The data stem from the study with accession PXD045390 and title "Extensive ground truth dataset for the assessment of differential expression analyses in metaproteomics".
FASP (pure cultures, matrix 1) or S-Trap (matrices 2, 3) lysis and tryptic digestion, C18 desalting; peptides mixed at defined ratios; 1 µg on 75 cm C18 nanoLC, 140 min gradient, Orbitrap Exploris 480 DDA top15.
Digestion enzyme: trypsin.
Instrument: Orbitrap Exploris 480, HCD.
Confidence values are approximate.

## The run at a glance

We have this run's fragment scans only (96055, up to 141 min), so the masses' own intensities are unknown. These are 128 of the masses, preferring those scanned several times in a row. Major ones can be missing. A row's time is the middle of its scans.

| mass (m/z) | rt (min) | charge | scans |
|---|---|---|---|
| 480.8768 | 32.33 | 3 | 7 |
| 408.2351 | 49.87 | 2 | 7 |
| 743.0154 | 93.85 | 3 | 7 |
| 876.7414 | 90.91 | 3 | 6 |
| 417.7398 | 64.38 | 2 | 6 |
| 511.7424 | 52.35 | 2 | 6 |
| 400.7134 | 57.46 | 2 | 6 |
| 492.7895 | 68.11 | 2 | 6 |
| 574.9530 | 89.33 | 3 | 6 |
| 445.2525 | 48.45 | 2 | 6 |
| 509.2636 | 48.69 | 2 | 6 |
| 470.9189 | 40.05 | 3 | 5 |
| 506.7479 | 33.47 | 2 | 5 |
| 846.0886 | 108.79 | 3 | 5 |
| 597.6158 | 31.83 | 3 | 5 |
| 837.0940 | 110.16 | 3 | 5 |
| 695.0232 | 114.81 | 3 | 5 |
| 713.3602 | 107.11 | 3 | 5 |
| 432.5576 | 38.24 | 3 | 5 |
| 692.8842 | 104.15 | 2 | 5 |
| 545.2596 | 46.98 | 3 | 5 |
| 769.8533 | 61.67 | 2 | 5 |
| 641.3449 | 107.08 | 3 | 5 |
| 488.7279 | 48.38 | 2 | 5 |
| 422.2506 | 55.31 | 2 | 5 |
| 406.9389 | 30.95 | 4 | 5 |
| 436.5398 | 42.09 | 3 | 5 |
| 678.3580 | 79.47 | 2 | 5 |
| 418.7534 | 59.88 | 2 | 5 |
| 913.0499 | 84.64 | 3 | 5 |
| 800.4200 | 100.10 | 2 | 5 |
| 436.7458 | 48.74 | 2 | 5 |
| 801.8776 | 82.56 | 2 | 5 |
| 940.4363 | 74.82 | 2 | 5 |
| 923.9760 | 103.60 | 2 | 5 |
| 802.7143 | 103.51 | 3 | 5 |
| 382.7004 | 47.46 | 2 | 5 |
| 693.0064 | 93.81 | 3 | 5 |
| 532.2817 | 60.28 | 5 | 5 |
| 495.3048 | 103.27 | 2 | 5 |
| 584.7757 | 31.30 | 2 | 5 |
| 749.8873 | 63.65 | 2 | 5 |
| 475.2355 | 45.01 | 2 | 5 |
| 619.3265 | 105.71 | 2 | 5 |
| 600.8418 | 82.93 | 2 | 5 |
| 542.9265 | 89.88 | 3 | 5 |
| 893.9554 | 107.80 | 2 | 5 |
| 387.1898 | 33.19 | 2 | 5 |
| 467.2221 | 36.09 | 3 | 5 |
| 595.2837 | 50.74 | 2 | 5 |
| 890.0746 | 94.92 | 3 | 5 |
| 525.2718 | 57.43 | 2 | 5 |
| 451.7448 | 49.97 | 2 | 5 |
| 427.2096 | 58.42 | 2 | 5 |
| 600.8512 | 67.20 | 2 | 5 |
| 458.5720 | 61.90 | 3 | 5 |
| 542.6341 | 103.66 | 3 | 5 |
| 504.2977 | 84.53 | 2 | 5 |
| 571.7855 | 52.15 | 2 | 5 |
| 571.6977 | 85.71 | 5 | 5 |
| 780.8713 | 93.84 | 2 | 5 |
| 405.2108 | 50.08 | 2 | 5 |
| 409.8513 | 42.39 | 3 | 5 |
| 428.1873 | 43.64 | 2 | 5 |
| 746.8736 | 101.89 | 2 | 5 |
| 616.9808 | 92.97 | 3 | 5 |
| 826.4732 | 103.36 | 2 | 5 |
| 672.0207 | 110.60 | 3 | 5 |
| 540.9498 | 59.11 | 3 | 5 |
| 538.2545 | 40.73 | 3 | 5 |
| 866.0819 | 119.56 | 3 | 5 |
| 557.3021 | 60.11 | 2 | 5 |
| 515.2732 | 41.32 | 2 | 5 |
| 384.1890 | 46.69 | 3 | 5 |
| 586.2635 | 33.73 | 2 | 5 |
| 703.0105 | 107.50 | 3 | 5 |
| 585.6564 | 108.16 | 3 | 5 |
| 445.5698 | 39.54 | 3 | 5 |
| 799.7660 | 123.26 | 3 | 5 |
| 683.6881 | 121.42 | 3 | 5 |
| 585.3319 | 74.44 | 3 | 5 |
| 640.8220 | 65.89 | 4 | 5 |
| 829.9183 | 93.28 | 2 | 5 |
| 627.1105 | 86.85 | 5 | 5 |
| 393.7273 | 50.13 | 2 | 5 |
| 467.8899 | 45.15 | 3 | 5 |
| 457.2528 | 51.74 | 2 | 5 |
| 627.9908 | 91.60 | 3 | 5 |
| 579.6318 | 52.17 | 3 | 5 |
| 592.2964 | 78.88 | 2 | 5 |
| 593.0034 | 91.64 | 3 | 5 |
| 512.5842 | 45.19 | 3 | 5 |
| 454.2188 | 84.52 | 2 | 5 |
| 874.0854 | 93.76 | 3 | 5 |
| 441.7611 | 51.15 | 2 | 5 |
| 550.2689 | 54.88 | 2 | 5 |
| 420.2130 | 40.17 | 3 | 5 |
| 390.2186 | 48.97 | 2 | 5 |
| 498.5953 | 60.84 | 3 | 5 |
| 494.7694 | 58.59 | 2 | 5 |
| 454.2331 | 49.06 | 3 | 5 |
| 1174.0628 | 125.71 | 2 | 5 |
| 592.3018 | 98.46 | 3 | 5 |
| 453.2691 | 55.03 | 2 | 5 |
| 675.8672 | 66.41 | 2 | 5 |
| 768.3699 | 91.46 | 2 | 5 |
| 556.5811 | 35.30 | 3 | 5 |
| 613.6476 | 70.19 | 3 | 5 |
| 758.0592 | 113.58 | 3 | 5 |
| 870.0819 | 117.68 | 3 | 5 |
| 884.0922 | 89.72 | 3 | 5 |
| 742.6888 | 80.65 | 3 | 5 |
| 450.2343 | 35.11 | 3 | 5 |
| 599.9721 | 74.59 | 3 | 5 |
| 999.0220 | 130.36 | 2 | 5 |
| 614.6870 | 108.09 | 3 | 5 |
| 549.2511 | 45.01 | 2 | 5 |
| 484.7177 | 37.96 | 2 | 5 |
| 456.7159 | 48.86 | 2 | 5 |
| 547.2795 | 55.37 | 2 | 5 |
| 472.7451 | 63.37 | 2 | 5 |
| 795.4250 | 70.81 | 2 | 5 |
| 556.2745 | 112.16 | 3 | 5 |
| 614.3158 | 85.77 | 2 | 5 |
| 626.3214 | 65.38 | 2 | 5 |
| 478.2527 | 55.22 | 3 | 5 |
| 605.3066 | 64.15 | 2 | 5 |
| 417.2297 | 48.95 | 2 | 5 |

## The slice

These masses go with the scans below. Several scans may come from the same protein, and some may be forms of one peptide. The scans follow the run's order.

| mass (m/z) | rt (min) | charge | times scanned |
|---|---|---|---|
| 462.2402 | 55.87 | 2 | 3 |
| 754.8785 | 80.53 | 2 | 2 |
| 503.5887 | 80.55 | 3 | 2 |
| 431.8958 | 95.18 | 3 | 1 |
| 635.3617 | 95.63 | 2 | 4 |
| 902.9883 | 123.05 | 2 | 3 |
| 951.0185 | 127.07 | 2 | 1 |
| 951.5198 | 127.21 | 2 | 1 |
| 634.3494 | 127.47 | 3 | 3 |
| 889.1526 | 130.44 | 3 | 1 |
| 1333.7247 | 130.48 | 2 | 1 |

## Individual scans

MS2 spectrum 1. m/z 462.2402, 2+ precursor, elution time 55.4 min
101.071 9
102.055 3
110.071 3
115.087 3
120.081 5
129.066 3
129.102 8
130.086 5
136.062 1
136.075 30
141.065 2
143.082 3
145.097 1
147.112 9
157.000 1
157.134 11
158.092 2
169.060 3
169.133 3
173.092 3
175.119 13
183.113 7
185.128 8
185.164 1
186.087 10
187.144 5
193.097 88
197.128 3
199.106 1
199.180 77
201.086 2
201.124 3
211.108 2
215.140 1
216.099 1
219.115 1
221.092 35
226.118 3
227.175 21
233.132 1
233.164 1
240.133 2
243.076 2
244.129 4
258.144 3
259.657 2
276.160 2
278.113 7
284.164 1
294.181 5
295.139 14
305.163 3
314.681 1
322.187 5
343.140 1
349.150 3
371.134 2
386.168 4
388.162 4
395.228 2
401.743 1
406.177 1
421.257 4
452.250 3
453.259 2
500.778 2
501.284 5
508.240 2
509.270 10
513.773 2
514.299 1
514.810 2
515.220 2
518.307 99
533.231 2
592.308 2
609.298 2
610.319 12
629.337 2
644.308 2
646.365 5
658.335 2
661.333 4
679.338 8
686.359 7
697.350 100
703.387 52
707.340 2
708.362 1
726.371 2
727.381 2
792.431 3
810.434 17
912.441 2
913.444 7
Candidates, best first: {"GYGQPVFR": "99%"}
What each peak is: 101.071 -> imm(Q) | 120.081 -> imm(F) | 136.075 -> imm(Y) | 158.092 -> y1-NH3 | 169.133 -> internal PV-CO | 175.119 -> y1 | 186.087 -> internal GQ | 193.097 -> a2 | 197.128 -> internal PV | 221.092 -> b2 | 226.118 -> internal QP | 259.657 -> y4++ | 278.113 -> b3 | 305.163 -> y2-NH3 | 322.187 -> y2 | 349.150 -> internal YGQ | 388.162 -> b4-H2O | 421.257 -> y3 | 501.284 -> y4-NH3 | 518.307 -> y4 | 629.337 -> y5-NH3 | 646.365 -> y5 | 686.359 -> y6-NH3 | 703.387 -> y6
Apparently also in the isolation window: LLSTGGTFK (2+, m/z 462.26): 147.112 -> y1 | 227.175 -> b2 | 294.181 -> y2 | 395.228 -> y3 | 452.250 -> y4 | 509.270 -> y5 | 610.319 -> y6 | 697.350 -> y7 | 810.434 -> y8

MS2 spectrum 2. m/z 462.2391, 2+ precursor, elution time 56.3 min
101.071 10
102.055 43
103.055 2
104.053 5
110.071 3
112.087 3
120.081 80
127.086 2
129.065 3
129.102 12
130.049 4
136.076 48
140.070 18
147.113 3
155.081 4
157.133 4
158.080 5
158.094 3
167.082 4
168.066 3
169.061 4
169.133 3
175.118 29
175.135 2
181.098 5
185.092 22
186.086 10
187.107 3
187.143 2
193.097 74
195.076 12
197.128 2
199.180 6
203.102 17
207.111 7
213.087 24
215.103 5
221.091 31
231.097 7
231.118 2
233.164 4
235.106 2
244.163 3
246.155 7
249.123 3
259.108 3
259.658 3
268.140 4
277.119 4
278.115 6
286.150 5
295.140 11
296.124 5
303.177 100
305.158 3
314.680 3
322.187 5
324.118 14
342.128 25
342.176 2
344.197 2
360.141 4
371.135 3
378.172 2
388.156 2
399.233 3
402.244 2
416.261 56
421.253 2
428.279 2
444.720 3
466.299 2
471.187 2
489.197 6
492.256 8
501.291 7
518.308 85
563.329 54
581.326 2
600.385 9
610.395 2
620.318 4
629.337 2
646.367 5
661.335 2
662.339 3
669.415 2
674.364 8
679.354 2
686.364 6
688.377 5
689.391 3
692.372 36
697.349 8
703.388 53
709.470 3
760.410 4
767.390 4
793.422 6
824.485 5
Same precursor as scan 1. Shared peaks include that scan's b3, y1, y2, y3, y4, y4++, y5 and y6.
Candidates, best first: {"GYGQPVFR": "95%"}
What each peak is: 101.071 -> imm(Q) | 112.087 -> imm(R-NH3) | 120.081 -> imm(F) | 136.076 -> imm(Y) | 158.094 -> y1-NH3 | 175.118 -> y1 | 193.097 -> a2 | 221.091 -> b2 | 259.658 -> y4++ | 278.115 -> b3 | 305.158 -> y2-NH3 | 322.187 -> y2 | 344.197 -> internal PVF | 388.156 -> b4-H2O | 421.253 -> y3 | 518.308 -> y4 | 629.337 -> y5-NH3 | 646.367 -> y5 | 686.364 -> y6-NH3 | 703.388 -> y6
Apparently also in the isolation window: ETEFLGAR (2+, m/z 461.73): 231.097 -> b2 | 246.155 -> y2 | 303.177 -> y3 | 360.141 -> b3 | 416.261 -> y4 | 563.329 -> y5 | 692.372 -> y6 | 793.422 -> y7

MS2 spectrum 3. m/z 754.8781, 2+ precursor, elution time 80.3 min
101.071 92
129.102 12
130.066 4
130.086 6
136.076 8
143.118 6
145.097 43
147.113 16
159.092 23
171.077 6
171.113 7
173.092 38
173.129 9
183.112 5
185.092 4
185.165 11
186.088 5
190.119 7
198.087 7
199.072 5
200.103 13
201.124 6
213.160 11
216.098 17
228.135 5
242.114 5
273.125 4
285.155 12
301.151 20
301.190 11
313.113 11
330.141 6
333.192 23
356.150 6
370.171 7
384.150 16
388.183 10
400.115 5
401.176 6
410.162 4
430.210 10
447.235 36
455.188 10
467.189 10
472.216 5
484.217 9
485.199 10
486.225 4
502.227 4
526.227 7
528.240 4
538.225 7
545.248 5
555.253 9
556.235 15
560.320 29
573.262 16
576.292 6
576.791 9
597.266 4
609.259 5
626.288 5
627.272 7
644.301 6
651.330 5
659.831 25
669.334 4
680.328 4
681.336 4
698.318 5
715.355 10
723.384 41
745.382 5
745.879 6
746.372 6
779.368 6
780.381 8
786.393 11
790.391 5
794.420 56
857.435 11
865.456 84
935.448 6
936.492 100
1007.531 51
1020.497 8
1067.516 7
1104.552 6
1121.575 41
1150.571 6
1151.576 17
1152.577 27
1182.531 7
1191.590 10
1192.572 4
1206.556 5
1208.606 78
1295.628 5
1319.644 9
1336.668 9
Candidates, best first: {"TAQSNAAAAYLNWK": "50%", "TAQSNAAAAYINWK": "50%"}
What each peak is (best match): 101.071 -> imm(Q) | 129.102 -> y1-H2O | 130.086 -> y1-NH3 | 136.076 -> imm(Y) | 145.097 -> a2 | 147.113 -> y1 | 159.092 -> imm(W) | 173.092 -> b2 | 186.088 -> internal NA | 198.087 -> internal QS-H2O | 200.103 -> internal AQ | 216.098 -> internal QS | 228.135 -> internal LN | 285.155 -> internal AAAA | 301.151 -> b3 | 330.141 -> internal QSN | 333.192 -> y2 | 370.171 -> b4-H2O | 388.183 -> b4 | 401.176 -> internal AQSN | 430.210 -> y3-NH3 | 447.235 -> y3 | 484.217 -> b5-H2O | 485.199 -> b5-NH3 | 502.227 -> b5 | 555.253 -> b6-H2O | 556.235 -> b6-NH3 | 560.320 -> y4 | 573.262 -> b6 | 626.288 -> b7-H2O | 627.272 -> b7-NH3 | 644.301 -> b7 | 659.831 -> y12-H2O++ | 723.384 -> y5 | 745.879 -> precursor-H2O++ | 746.372 -> precursor-NH3++ | 794.420 -> y6 | 865.456 -> y7 | 936.492 -> y8 | 1007.531 -> y9 | 1104.552 -> y10-NH3 | 1121.575 -> y10 | 1191.590 -> y11-NH3 | 1208.606 -> y11 | 1319.644 -> y12-NH3 | 1336.668 -> y12

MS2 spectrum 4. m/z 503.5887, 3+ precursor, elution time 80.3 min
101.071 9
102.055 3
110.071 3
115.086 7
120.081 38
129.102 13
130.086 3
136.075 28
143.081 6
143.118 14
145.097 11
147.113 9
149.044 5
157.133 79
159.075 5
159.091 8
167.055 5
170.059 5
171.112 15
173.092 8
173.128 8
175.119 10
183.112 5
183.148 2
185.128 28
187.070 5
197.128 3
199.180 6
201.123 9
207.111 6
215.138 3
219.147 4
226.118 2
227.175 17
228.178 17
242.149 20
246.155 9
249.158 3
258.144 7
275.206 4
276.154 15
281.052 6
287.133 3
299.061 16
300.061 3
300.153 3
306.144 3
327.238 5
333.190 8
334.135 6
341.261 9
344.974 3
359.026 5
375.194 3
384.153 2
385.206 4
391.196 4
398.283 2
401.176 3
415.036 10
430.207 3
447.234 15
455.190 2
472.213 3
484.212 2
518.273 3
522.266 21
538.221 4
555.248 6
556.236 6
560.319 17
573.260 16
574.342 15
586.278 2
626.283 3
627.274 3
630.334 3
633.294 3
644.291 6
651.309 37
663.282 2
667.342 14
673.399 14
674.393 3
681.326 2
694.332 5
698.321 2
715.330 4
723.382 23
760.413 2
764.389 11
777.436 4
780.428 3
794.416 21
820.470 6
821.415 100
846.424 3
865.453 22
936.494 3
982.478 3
Candidates, best first: {"TAQSNAAAAYLNWK": "50%", "TAQSNAAAAYINWK": "50%"}
What each peak is (best match): 101.071 -> imm(Q) | 129.102 -> y1-H2O | 130.086 -> y1-NH3 | 136.075 -> imm(Y) | 145.097 -> a2 | 147.113 -> y1 | 159.091 -> imm(W) | 173.092 -> b2 | 287.133 -> internal AQS | 306.144 -> internal AAY | 333.190 -> y2 | 391.196 -> internal YLN | 401.176 -> internal AQSN | 430.207 -> y3-NH3 | 447.234 -> y3 | 484.212 -> b5-H2O | 555.248 -> b6-H2O | 556.236 -> b6-NH3 | 560.319 -> y4 | 573.260 -> b6 | 626.283 -> b7-H2O | 627.274 -> b7-NH3 | 644.291 -> b7 | 715.330 -> b8 | 723.382 -> y5 | 794.416 -> y6 | 865.453 -> y7 | 936.494 -> y8
Apparently also in the isolation window: ALGLEFEAR (2+, m/z 503.27): 175.119 -> y1 | 185.128 -> b2 | 242.149 -> b3 | 246.155 -> y2 | 522.266 -> y4 | 651.309 -> y5 | 764.389 -> y6 | 821.415 -> y7

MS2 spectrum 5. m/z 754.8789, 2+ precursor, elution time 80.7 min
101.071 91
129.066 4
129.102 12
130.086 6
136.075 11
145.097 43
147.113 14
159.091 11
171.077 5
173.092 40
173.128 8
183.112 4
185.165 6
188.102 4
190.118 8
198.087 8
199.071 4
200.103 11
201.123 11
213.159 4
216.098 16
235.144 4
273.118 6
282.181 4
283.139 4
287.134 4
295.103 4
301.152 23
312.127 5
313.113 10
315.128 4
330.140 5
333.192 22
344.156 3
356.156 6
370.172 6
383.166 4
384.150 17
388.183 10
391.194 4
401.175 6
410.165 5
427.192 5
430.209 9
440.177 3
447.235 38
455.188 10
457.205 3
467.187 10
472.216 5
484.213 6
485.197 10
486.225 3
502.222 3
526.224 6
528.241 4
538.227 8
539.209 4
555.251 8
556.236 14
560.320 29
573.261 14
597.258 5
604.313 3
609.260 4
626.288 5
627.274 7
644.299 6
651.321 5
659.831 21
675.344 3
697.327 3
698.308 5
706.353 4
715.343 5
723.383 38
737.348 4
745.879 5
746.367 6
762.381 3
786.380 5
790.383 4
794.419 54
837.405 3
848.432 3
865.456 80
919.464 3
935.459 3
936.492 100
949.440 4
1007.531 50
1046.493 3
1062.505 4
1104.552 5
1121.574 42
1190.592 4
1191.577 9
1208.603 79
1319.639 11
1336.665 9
Candidates, best first: {"TAQSNAAAAYLNWK": "50%", "TAQSNAAAAYINWK": "50%"}
What each peak is (best match): 101.071 -> imm(Q) | 129.102 -> y1-H2O | 130.086 -> y1-NH3 | 136.075 -> imm(Y) | 145.097 -> a2 | 147.113 -> y1 | 159.091 -> imm(W) | 173.092 -> b2 | 188.102 -> internal QS-CO | 198.087 -> internal QS-H2O | 200.103 -> internal AQ | 216.098 -> internal QS | 273.118 -> internal SNA | 283.139 -> b3-H2O | 287.134 -> internal AQS | 301.152 -> b3 | 330.140 -> internal QSN | 333.192 -> y2 | 344.156 -> internal SNAA | 370.172 -> b4-H2O | 388.183 -> b4 | 401.175 -> internal AQSN | 430.209 -> y3-NH3 | 447.235 -> y3 | 484.213 -> b5-H2O | 485.197 -> b5-NH3 | 502.222 -> b5 | 555.251 -> b6-H2O | 556.236 -> b6-NH3 | 560.320 -> y4 | 573.261 -> b6 | 626.288 -> b7-H2O | 627.274 -> b7-NH3 | 644.299 -> b7 | 659.831 -> y12-H2O++ | 697.327 -> b8-H2O | 698.308 -> b8-NH3 | 706.353 -> y5-NH3 | 715.343 -> b8 | 723.383 -> y5 | 745.879 -> precursor-H2O++ | 746.367 -> precursor-NH3++ | 786.380 -> b9 | 794.419 -> y6 | 848.432 -> y7-NH3 | 865.456 -> y7 | 919.464 -> y8-NH3 | 936.492 -> y8 | 949.440 -> b10 | 1007.531 -> y9 | 1104.552 -> y10-NH3 | 1121.574 -> y10 | 1190.592 -> y11-H2O | 1191.577 -> y11-NH3 | 1208.603 -> y11 | 1319.639 -> y12-NH3 | 1336.665 -> y12

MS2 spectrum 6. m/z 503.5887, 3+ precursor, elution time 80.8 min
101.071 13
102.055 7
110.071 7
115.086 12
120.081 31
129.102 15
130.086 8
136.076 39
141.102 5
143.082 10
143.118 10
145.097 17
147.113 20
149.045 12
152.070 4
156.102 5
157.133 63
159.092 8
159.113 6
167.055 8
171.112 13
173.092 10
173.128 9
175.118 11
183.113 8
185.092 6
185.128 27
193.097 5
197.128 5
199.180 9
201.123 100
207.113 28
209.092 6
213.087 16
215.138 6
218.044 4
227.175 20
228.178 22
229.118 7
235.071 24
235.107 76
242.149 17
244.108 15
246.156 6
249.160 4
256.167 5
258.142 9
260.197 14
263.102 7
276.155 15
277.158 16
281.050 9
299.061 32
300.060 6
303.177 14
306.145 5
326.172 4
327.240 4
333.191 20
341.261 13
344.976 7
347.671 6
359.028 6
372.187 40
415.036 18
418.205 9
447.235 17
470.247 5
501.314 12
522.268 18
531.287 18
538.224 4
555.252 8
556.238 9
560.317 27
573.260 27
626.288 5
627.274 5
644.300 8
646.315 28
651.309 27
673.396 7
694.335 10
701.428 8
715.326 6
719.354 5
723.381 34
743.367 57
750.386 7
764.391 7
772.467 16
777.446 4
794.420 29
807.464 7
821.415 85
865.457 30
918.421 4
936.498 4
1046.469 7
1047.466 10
Candidates, best first: {"TAQSNAAAAYLNWK": "50%", "TAQSNAAAAYINWK": "50%"}
What each peak is (best match): 101.071 -> imm(Q) | 129.102 -> y1-H2O | 130.086 -> y1-NH3 | 136.076 -> imm(Y) | 145.097 -> a2 | 147.113 -> y1 | 159.092 -> imm(W) | 173.092 -> b2 | 306.145 -> internal AAY | 333.191 -> y2 | 447.235 -> y3 | 555.252 -> b6-H2O | 556.238 -> b6-NH3 | 560.317 -> y4 | 573.260 -> b6 | 626.288 -> b7-H2O | 627.274 -> b7-NH3 | 644.300 -> b7 | 723.381 -> y5 | 794.420 -> y6 | 865.457 -> y7 | 936.498 -> y8
Apparently also in the isolation window: ALGLEFEAR (2+, m/z 503.27): 175.118 -> y1 | 185.128 -> b2 | 242.149 -> b3 | 246.156 -> y2 | 522.268 -> y4 | 651.309 -> y5 | 764.391 -> y6 | 821.415 -> y7

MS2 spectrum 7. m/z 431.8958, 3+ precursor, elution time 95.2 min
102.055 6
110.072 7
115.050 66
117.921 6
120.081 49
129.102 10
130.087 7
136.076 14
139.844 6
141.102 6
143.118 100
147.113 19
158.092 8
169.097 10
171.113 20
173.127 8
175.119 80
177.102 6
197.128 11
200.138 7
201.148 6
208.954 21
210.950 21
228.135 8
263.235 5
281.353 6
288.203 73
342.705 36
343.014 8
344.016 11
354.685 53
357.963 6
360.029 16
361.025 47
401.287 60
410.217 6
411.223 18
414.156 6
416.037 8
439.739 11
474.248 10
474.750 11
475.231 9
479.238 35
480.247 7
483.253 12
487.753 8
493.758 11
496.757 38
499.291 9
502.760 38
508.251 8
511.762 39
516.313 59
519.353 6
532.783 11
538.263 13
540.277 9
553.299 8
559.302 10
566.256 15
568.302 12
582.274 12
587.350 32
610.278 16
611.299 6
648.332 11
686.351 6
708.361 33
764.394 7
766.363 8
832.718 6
Candidates, best first: {"GGITSGIPADLIR with an aluminium ion in place of three protons (+23.958 Da) (unlocalised)": "90%"}
What each peak is: 115.050 -> b2 | 158.092 -> y1-NH3 | 175.119 -> y1 | 200.138 -> a3 | 201.148 -> y3++ | 228.135 -> b3 | 288.203 -> y2 | 354.685 -> y6++ | 401.287 -> y3 | 411.223 -> y7++ | 439.739 -> y8++ | 474.248 -> y9-H2O++ | 474.750 -> y9-H2O++ iso1 | 483.253 -> y9++ | 540.277 -> y4 | 568.302 -> b7-H2O | 708.361 -> y6

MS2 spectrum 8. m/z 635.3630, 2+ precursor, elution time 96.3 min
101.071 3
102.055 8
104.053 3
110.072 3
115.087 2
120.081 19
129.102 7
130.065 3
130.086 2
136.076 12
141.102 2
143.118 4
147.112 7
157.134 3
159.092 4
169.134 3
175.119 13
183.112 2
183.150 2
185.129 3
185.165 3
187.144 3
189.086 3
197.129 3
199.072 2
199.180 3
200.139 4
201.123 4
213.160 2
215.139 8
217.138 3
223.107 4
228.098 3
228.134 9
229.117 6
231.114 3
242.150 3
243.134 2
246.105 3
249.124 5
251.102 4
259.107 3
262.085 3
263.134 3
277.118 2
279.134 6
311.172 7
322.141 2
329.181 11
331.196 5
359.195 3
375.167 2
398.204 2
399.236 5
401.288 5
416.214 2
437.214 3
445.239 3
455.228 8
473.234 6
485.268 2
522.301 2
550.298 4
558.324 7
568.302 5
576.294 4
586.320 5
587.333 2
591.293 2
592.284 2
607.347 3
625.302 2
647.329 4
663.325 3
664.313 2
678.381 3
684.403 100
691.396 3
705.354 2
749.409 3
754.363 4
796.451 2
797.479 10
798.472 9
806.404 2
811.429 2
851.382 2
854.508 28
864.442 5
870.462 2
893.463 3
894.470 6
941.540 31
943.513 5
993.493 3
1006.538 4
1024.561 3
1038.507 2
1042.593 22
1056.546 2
Compared with scan 7, this peptide measures about 23.95 Da lighter. Shared peaks include scan 7's b3, y1 and y3. Shifted by that mass: that scan's y6 to 684.403.
Candidates, best first: {"GGITSGIPADLIR": "99%"}
What each peak is: 175.119 -> y1 | 187.144 -> internal IT-CO | 189.086 -> internal TS | 197.129 -> internal IT-H2O | 200.139 -> a3 | 201.123 -> internal DL-CO | 215.139 -> internal IT | 228.134 -> b3 | 229.117 -> internal DL | 311.172 -> b4-H2O | 329.181 -> b4 | 359.195 -> internal GITS | 398.204 -> b5-H2O | 401.288 -> y3 | 416.214 -> b5 | 445.239 -> a6 | 455.228 -> b6-H2O | 473.234 -> b6 | 558.324 -> a7 | 586.320 -> b7 | 684.403 -> y6 | 797.479 -> y7 | 854.508 -> y8 | 941.540 -> y9 | 1042.593 -> y10

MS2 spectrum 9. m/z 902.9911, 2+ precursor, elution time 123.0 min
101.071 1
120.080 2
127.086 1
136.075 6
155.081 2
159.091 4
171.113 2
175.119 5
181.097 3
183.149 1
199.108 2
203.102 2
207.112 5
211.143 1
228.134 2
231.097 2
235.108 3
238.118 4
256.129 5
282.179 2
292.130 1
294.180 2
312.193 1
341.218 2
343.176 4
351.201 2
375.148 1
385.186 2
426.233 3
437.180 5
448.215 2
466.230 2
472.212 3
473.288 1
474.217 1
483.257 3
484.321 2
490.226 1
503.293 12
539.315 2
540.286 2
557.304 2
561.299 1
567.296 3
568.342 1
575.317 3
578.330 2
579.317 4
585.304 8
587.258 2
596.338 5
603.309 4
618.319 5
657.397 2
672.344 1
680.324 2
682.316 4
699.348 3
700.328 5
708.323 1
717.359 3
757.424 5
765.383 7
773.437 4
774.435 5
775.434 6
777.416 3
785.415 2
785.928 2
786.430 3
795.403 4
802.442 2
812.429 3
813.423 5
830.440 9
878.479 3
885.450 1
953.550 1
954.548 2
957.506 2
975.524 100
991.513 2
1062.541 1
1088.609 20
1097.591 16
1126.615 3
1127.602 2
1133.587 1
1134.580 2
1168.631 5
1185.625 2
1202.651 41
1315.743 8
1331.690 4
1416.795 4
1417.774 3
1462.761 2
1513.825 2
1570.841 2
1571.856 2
Candidates, best first: {"SFGPTLNLPIFDGGTLR": "90%"}
What each peak is: 120.080 -> imm(F) | 127.086 -> internal GP-CO | 155.081 -> internal GP | 171.113 -> internal PT-CO | 175.119 -> y1 | 181.097 -> internal PT-H2O | 183.149 -> internal LP-CO | 199.108 -> internal PT | 207.112 -> a2 | 211.143 -> internal LP | 228.134 -> internal LN | 235.108 -> b2 | 238.118 -> internal GPT-H2O | 256.129 -> internal GPT | 292.130 -> b3 | 294.180 -> internal PTL-H2O | 312.193 -> internal PTL | 341.218 -> internal LNL | 426.233 -> internal PTLN | 472.212 -> b5-H2O | 490.226 -> b5 | 503.293 -> y5 | 539.315 -> internal PTLNL | 575.317 -> a6 | 585.304 -> b6-H2O | 603.309 -> b6 | 618.319 -> y6 | 699.348 -> b7-H2O | 700.328 -> b7-NH3 | 717.359 -> b7 | 757.424 -> y14++ | 765.383 -> y7 | 777.416 -> y15-NH3++ | 785.928 -> y15++ | 786.430 -> y15++ iso1 | 802.442 -> a8 | 812.429 -> b8-H2O | 813.423 -> b8-NH3 | 830.440 -> b8 | 878.479 -> y8 | 957.506 -> y9-H2O | 975.524 -> y9 | 1088.609 -> y10 | 1185.625 -> y11-NH3 | 1202.651 -> y11 | 1315.743 -> y12 | 1416.795 -> y13 | 1513.825 -> y14 | 1570.841 -> y15 | 1571.856 -> y15 iso1

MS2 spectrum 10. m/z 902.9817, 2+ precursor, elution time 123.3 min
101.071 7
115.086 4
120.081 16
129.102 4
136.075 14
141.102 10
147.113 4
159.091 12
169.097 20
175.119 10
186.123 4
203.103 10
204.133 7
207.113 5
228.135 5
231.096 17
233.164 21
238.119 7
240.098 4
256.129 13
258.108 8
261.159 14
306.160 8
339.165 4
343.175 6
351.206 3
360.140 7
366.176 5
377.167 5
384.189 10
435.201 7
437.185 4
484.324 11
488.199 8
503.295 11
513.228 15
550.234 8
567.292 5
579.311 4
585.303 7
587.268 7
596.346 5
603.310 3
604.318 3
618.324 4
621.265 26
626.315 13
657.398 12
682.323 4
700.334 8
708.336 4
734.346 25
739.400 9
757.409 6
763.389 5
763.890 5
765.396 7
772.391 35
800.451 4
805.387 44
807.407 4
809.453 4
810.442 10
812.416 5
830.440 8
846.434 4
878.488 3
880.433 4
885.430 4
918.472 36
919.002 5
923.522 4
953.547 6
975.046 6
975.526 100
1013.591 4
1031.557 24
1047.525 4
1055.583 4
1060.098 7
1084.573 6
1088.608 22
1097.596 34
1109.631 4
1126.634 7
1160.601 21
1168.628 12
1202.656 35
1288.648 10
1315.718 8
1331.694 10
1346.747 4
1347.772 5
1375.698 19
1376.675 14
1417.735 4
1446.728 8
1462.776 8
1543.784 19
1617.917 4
The same precursor as scan 9 and at about the same time. The peaks in common include scan 9's y6, y7, y8, y9, y10, y11, y12 and y14++.
Candidates, best first: {"SFGPTLNLPIFDGGTLR": "99%"}
What each peak is: 120.081 -> imm(F) | 175.119 -> y1 | 207.113 -> a2 | 238.119 -> internal GPT-H2O | 256.129 -> internal GPT | 503.295 -> y5 | 585.303 -> b6-H2O | 603.310 -> b6 | 618.324 -> y6 | 700.334 -> b7-NH3 | 757.409 -> y14++ | 765.396 -> y7 | 812.416 -> b8-H2O | 830.440 -> b8 | 878.488 -> y8 | 975.526 -> y9 | 1088.608 -> y10 | 1202.656 -> y11 | 1315.718 -> y12

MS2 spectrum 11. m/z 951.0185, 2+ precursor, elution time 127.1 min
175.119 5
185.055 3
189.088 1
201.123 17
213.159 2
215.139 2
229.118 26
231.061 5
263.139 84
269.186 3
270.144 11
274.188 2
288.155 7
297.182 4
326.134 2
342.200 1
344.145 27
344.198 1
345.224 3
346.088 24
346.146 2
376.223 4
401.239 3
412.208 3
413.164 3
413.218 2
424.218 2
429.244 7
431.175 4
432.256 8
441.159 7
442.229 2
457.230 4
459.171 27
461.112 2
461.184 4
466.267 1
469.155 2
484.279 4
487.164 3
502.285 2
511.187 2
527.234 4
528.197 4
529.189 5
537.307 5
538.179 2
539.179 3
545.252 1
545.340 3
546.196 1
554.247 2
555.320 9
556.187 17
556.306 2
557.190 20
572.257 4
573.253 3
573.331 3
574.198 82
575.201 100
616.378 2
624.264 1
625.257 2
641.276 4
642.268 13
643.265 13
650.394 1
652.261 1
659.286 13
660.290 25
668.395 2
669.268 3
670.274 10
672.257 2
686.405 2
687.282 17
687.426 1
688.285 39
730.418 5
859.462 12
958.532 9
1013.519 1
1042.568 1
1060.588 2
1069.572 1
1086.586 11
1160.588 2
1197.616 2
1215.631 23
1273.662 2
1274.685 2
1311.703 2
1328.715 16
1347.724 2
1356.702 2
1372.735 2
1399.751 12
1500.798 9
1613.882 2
Candidates, best first: {"STVLTAIEQVENALSAVR": "99%"}
What each peak is: 175.119 -> y1 | 189.088 -> b2 | 270.144 -> b3-H2O | 274.188 -> y2 | 288.155 -> b3 | 345.224 -> y3 | 401.239 -> b4 | 432.256 -> y4 | 484.279 -> b5-H2O | 502.285 -> b5 | 545.340 -> y5 | 616.378 -> y6 | 668.395 -> b7-H2O | 686.405 -> b7 | 730.418 -> y7 | 859.462 -> y8 | 958.532 -> y9 | 1042.568 -> b10 | 1069.572 -> y10-NH3 | 1086.586 -> y10 | 1197.616 -> y11-H2O | 1215.631 -> y11 | 1328.715 -> y12 | 1356.702 -> b13 | 1399.751 -> y13 | 1500.798 -> y14 | 1613.882 -> y15

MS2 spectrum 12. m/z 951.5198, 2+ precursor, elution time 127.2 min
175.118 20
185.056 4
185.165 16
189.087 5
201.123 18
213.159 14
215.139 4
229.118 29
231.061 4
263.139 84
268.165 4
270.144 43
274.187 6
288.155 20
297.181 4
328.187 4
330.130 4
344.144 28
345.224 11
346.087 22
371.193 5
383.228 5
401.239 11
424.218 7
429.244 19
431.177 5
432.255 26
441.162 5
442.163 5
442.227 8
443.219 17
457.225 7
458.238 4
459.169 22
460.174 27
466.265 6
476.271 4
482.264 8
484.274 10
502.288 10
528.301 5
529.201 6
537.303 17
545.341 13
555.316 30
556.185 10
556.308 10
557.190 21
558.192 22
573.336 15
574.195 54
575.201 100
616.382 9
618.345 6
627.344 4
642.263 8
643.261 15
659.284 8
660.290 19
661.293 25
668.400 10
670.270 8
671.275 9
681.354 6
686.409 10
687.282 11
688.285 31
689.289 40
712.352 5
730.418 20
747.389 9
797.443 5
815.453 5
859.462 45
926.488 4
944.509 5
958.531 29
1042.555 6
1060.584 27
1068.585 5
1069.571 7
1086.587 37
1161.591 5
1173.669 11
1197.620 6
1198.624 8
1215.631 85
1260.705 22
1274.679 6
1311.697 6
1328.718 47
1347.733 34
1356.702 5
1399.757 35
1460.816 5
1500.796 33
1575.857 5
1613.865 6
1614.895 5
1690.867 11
Candidates, best first: {"STVLTAIEQVENALSAVR via the M+1 peak": "99%"}
What each peak is: 175.118 -> y1 | 189.087 -> b2 | 270.144 -> b3-H2O | 274.187 -> y2 | 288.155 -> b3 | 345.224 -> y3 | 371.193 -> internal IEQ | 383.228 -> b4-H2O | 401.239 -> b4 | 432.255 -> y4 | 442.227 -> internal AIEQ | 484.274 -> b5-H2O | 502.288 -> b5 | 545.341 -> y5 | 555.316 -> b6-H2O | 616.382 -> y6 | 668.400 -> b7-H2O | 686.409 -> b7 | 730.418 -> y7 | 797.443 -> b8-H2O | 815.453 -> b8 | 859.462 -> y8 | 926.488 -> b9-NH3 | 958.531 -> y9 | 1068.585 -> y10-H2O | 1069.571 -> y10-NH3 | 1086.587 -> y10 | 1197.620 -> y11-H2O | 1198.624 -> y11-H2O iso1 | 1215.631 -> y11 | 1311.697 -> y12-NH3 | 1328.718 -> y12 | 1356.702 -> b13 | 1399.757 -> y13 | 1500.796 -> y14 | 1613.865 -> y15

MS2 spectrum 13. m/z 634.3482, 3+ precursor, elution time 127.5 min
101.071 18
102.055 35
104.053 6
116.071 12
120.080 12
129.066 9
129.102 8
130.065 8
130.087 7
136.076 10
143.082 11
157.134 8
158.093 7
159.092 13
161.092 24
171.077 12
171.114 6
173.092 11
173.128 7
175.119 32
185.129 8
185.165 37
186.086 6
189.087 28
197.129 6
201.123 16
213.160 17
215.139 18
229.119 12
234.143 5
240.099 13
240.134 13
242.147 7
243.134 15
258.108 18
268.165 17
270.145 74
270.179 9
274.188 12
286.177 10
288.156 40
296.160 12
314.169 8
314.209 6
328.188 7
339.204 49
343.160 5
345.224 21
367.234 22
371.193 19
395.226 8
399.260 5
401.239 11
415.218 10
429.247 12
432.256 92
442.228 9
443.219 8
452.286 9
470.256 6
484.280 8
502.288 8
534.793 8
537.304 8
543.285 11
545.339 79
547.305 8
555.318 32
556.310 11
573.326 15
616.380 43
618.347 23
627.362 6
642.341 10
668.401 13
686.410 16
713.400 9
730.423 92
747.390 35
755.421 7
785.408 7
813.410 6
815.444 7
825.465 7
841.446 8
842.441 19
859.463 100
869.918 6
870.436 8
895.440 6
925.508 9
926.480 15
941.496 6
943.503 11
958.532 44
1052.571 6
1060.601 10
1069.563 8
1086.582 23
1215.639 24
Same neutral mass as scan 11, at another charge and at about the same time. Shared peaks include scan 11's y4, y5, y6, y7, y8, y9, y10 and y11.
Candidates, best first: {"STVLTAIEQVENALSAVR": "99%"}
What each peak is: 101.071 -> imm(Q) | 102.055 -> imm(E) | 157.134 -> internal AI-CO | 158.093 -> y1-NH3 | 161.092 -> a2 | 171.077 -> b2-H2O | 171.114 -> internal AV | 173.092 -> internal TA | 173.128 -> internal TV-CO | 175.119 -> y1 | 185.129 -> internal AI | 186.086 -> internal NA | 189.087 -> b2 | 197.129 -> internal LT-H2O | 201.123 -> internal TV | 215.139 -> internal LT | 229.119 -> internal VE | 240.099 -> internal EQ-H2O | 243.134 -> internal IE | 258.108 -> internal EQ | 268.165 -> internal LTA-H2O | 270.145 -> b3-H2O | 274.188 -> y2 | 286.177 -> internal LTA | 288.156 -> b3 | 296.160 -> internal AIE-H2O | 314.169 -> internal AIE | 314.209 -> internal TVL | 343.160 -> internal VEN | 345.224 -> y3 | 371.193 -> internal IEQ | 399.260 -> internal LTAI | 401.239 -> b4 | 415.218 -> internal TAIE | 432.256 -> y4 | 442.228 -> internal AIEQ | 484.280 -> b5-H2O | 502.288 -> b5 | 534.793 -> y10-H2O++ | 545.339 -> y5 | 555.318 -> b6-H2O | 573.326 -> b6 | 616.380 -> y6 | 668.401 -> b7-H2O | 686.410 -> b7 | 713.400 -> y7-NH3 | 730.423 -> y7 | 815.444 -> b8 | 841.446 -> y8-H2O | 842.441 -> y8-NH3 | 859.463 -> y8 | 925.508 -> b9-H2O | 926.480 -> b9-NH3 | 941.496 -> y9-NH3 | 943.503 -> b9 | 958.532 -> y9 | 1069.563 -> y10-NH3 | 1086.582 -> y10 | 1215.639 -> y11
Apparently also in the isolation window: IVDDLSSLTVLEAAELSK (3+, m/z 635.01): 213.160 -> b2 | 234.143 -> y2 | 328.188 -> b3 | 547.305 -> y5 | 618.347 -> y6 | 747.390 -> y7

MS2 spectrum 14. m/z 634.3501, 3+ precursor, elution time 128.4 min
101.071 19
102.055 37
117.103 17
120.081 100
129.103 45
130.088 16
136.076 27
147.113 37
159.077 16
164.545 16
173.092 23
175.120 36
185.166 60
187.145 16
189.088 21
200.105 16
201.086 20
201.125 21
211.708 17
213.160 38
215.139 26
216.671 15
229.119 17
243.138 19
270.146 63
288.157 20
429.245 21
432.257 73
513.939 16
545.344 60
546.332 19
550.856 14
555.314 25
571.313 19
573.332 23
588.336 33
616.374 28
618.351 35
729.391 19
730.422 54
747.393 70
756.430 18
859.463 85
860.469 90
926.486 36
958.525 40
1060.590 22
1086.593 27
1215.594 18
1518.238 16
The same precursor as scan 13. Shared peaks include scan 13's y1, y4, y5, y6, y7, y8, y9 and y10.
Candidates, best first: {"STVLTAIEQVENALSAVR": "99%"}
What each peak is: 101.071 -> imm(Q) | 102.055 -> imm(E) | 175.120 -> y1 | 189.088 -> b2 | 270.146 -> b3-H2O | 288.157 -> b3 | 432.257 -> y4 | 545.344 -> y5 | 555.314 -> b6-H2O | 573.332 -> b6 | 616.374 -> y6 | 730.422 -> y7 | 859.463 -> y8 | 926.486 -> b9-NH3 | 958.525 -> y9 | 1086.593 -> y10
Apparently also in the isolation window: IVDDLSSLTVLEAAELSK (3+, m/z 635.01): 147.113 -> y1 | 213.160 -> b2 | 618.351 -> y6 | 747.393 -> y7 | 860.469 -> y8 | 1060.590 -> y10

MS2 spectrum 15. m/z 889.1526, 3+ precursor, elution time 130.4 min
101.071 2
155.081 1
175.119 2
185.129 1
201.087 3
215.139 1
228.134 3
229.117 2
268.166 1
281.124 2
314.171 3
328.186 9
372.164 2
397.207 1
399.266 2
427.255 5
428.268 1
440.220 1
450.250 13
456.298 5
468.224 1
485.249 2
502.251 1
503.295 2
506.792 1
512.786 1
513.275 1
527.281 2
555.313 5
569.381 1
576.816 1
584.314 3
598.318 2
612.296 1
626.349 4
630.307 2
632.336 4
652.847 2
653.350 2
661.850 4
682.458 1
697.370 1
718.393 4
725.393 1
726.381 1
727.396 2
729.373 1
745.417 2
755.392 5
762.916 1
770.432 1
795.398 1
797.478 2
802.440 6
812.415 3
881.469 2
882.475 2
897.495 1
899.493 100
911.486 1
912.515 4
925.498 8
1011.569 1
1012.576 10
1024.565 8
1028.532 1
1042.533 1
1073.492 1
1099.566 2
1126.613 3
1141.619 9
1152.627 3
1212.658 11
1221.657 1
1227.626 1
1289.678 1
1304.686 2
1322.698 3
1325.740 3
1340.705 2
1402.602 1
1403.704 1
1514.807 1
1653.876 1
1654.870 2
Candidates, best first: {"LDVVQAEGLVQSTLAEIPGLETNIR": "99%"}
What each peak is: 101.071 -> imm(Q) | 155.081 -> internal PG | 175.119 -> y1 | 185.129 -> internal LA | 201.087 -> internal AE | 215.139 -> internal TL | 228.134 -> internal VQ | 229.117 -> b2 | 268.166 -> internal IPG | 314.171 -> internal DVV | 328.186 -> b3 | 397.207 -> internal EIPG | 427.255 -> b4 | 450.250 -> y8++ | 503.295 -> y4 | 506.792 -> y9++ | 555.313 -> b5 | 598.318 -> y11-NH3++ | 612.296 -> internal PGLETN | 626.349 -> b6 | 632.336 -> y5 | 727.396 -> a7 | 745.417 -> y6 | 755.392 -> b7 | 802.440 -> y7 | 812.415 -> b8 | 882.475 -> y8-NH3 | 899.493 -> y8 | 925.498 -> b9 | 1012.576 -> y9 | 1024.565 -> b10 | 1141.619 -> y10 | 1152.627 -> b11 | 1212.658 -> y11 | 1322.698 -> b13-H2O | 1325.740 -> y12 | 1340.705 -> b13 | 1653.876 -> b16 | 1654.870 -> b16 iso1
Apparently also in the isolation window: QGWLVPLDNLGANYDVDDLLPAIR (3+, m/z 889.80): 372.164 -> b3 | 485.249 -> b4 | 584.314 -> b5 | 682.458 -> y6 | 912.515 -> y8 | 1126.613 -> y10 | 1289.678 -> y11

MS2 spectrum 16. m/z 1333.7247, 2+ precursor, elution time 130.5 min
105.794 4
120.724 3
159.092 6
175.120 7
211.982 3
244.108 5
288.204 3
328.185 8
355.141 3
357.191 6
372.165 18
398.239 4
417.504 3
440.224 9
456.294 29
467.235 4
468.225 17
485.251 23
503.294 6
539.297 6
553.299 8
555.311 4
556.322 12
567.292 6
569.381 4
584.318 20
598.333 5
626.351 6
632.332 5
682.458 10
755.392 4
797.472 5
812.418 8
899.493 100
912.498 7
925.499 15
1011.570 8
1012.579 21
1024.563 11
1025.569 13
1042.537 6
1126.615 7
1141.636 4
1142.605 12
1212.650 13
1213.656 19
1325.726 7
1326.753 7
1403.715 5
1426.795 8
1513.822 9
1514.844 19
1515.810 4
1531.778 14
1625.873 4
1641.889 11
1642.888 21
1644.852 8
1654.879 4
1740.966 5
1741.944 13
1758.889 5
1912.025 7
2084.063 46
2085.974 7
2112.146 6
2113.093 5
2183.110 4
Relative to scan 15, this peptide measures about 1.00 Da heavier. The peaks in common include scan 15's y1, y4, y5, y8, y9, y10, y11 and y12. Moved by the same mass: that scan's b16 to 1654.879.
Candidates, best first: {"LDVVQAEGLVQ[Deamidated]STLAEIPGLETNIR": "60%", "LDVVQAEGLVQSTLAEIPGLETNIR via the M+1 peak": "40%"}
What each peak is (best match): 175.120 -> y1 | 288.204 -> y2 | 328.185 -> b3 | 398.239 -> internal VVQA | 503.294 -> y4 | 555.311 -> b5 | 626.351 -> b6 | 632.332 -> y5 | 755.392 -> b7 | 812.418 -> b8 | 899.493 -> y8 | 925.499 -> b9 | 1012.579 -> y9 | 1024.563 -> b10 | 1025.569 -> b10 iso1 | 1141.636 -> y10 | 1212.650 -> y11 | 1213.656 -> y11 iso1 | 1325.726 -> y12 | 1426.795 -> y13 | 1513.822 -> y14 | 1642.888 -> y15 | 1654.879 -> b16 | 1741.944 -> y16 | 1912.025 -> y18 | 2112.146 -> y20

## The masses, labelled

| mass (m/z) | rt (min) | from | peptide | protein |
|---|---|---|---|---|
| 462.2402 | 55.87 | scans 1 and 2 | GYGQPVFR | nodT2 |
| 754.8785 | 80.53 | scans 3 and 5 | TAQSNAAAAYLNWK (I or L uncertain) | nodT2 |
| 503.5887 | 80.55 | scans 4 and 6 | TAQSNAAAAYLNWK (I or L uncertain) | nodT2 |
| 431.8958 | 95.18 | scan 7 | GGITSGIPADLIR with an aluminium ion in place of three protons (+23.958 Da) (unlocalised) | nodT2 |
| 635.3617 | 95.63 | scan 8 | GGITSGIPADLIR | nodT2 |
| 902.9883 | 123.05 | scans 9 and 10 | SFGPTLNLPIFDGGTLR | nodT2 |
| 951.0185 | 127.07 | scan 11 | STVLTAIEQVENALSAVR | nodT2 |
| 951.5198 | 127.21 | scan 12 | STVLTAIEQVENALSAVR via the M+1 peak | nodT2 |
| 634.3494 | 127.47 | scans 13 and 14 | STVLTAIEQVENALSAVR | nodT2 |
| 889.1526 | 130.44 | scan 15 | LDVVQAEGLVQSTLAEIPGLETNIR | nodT2 |
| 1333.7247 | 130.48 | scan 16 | LDVVQAEGLVQ[Deamidated]STLAEIPGLETNIR (uncertain) | nodT2 |

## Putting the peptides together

- Scans 1, 2, 3, 4, 5, 6, 7, 8, 9, 10, 11, 12, 13, 14, 15 and 16: 6 peptides of Exported nodulation like protein (nodT2, Q1MCG5, Rhizobium johnstonii). These scans cover residues 212-236, 260-280, 334-350 and 355-386 of its 477 residues.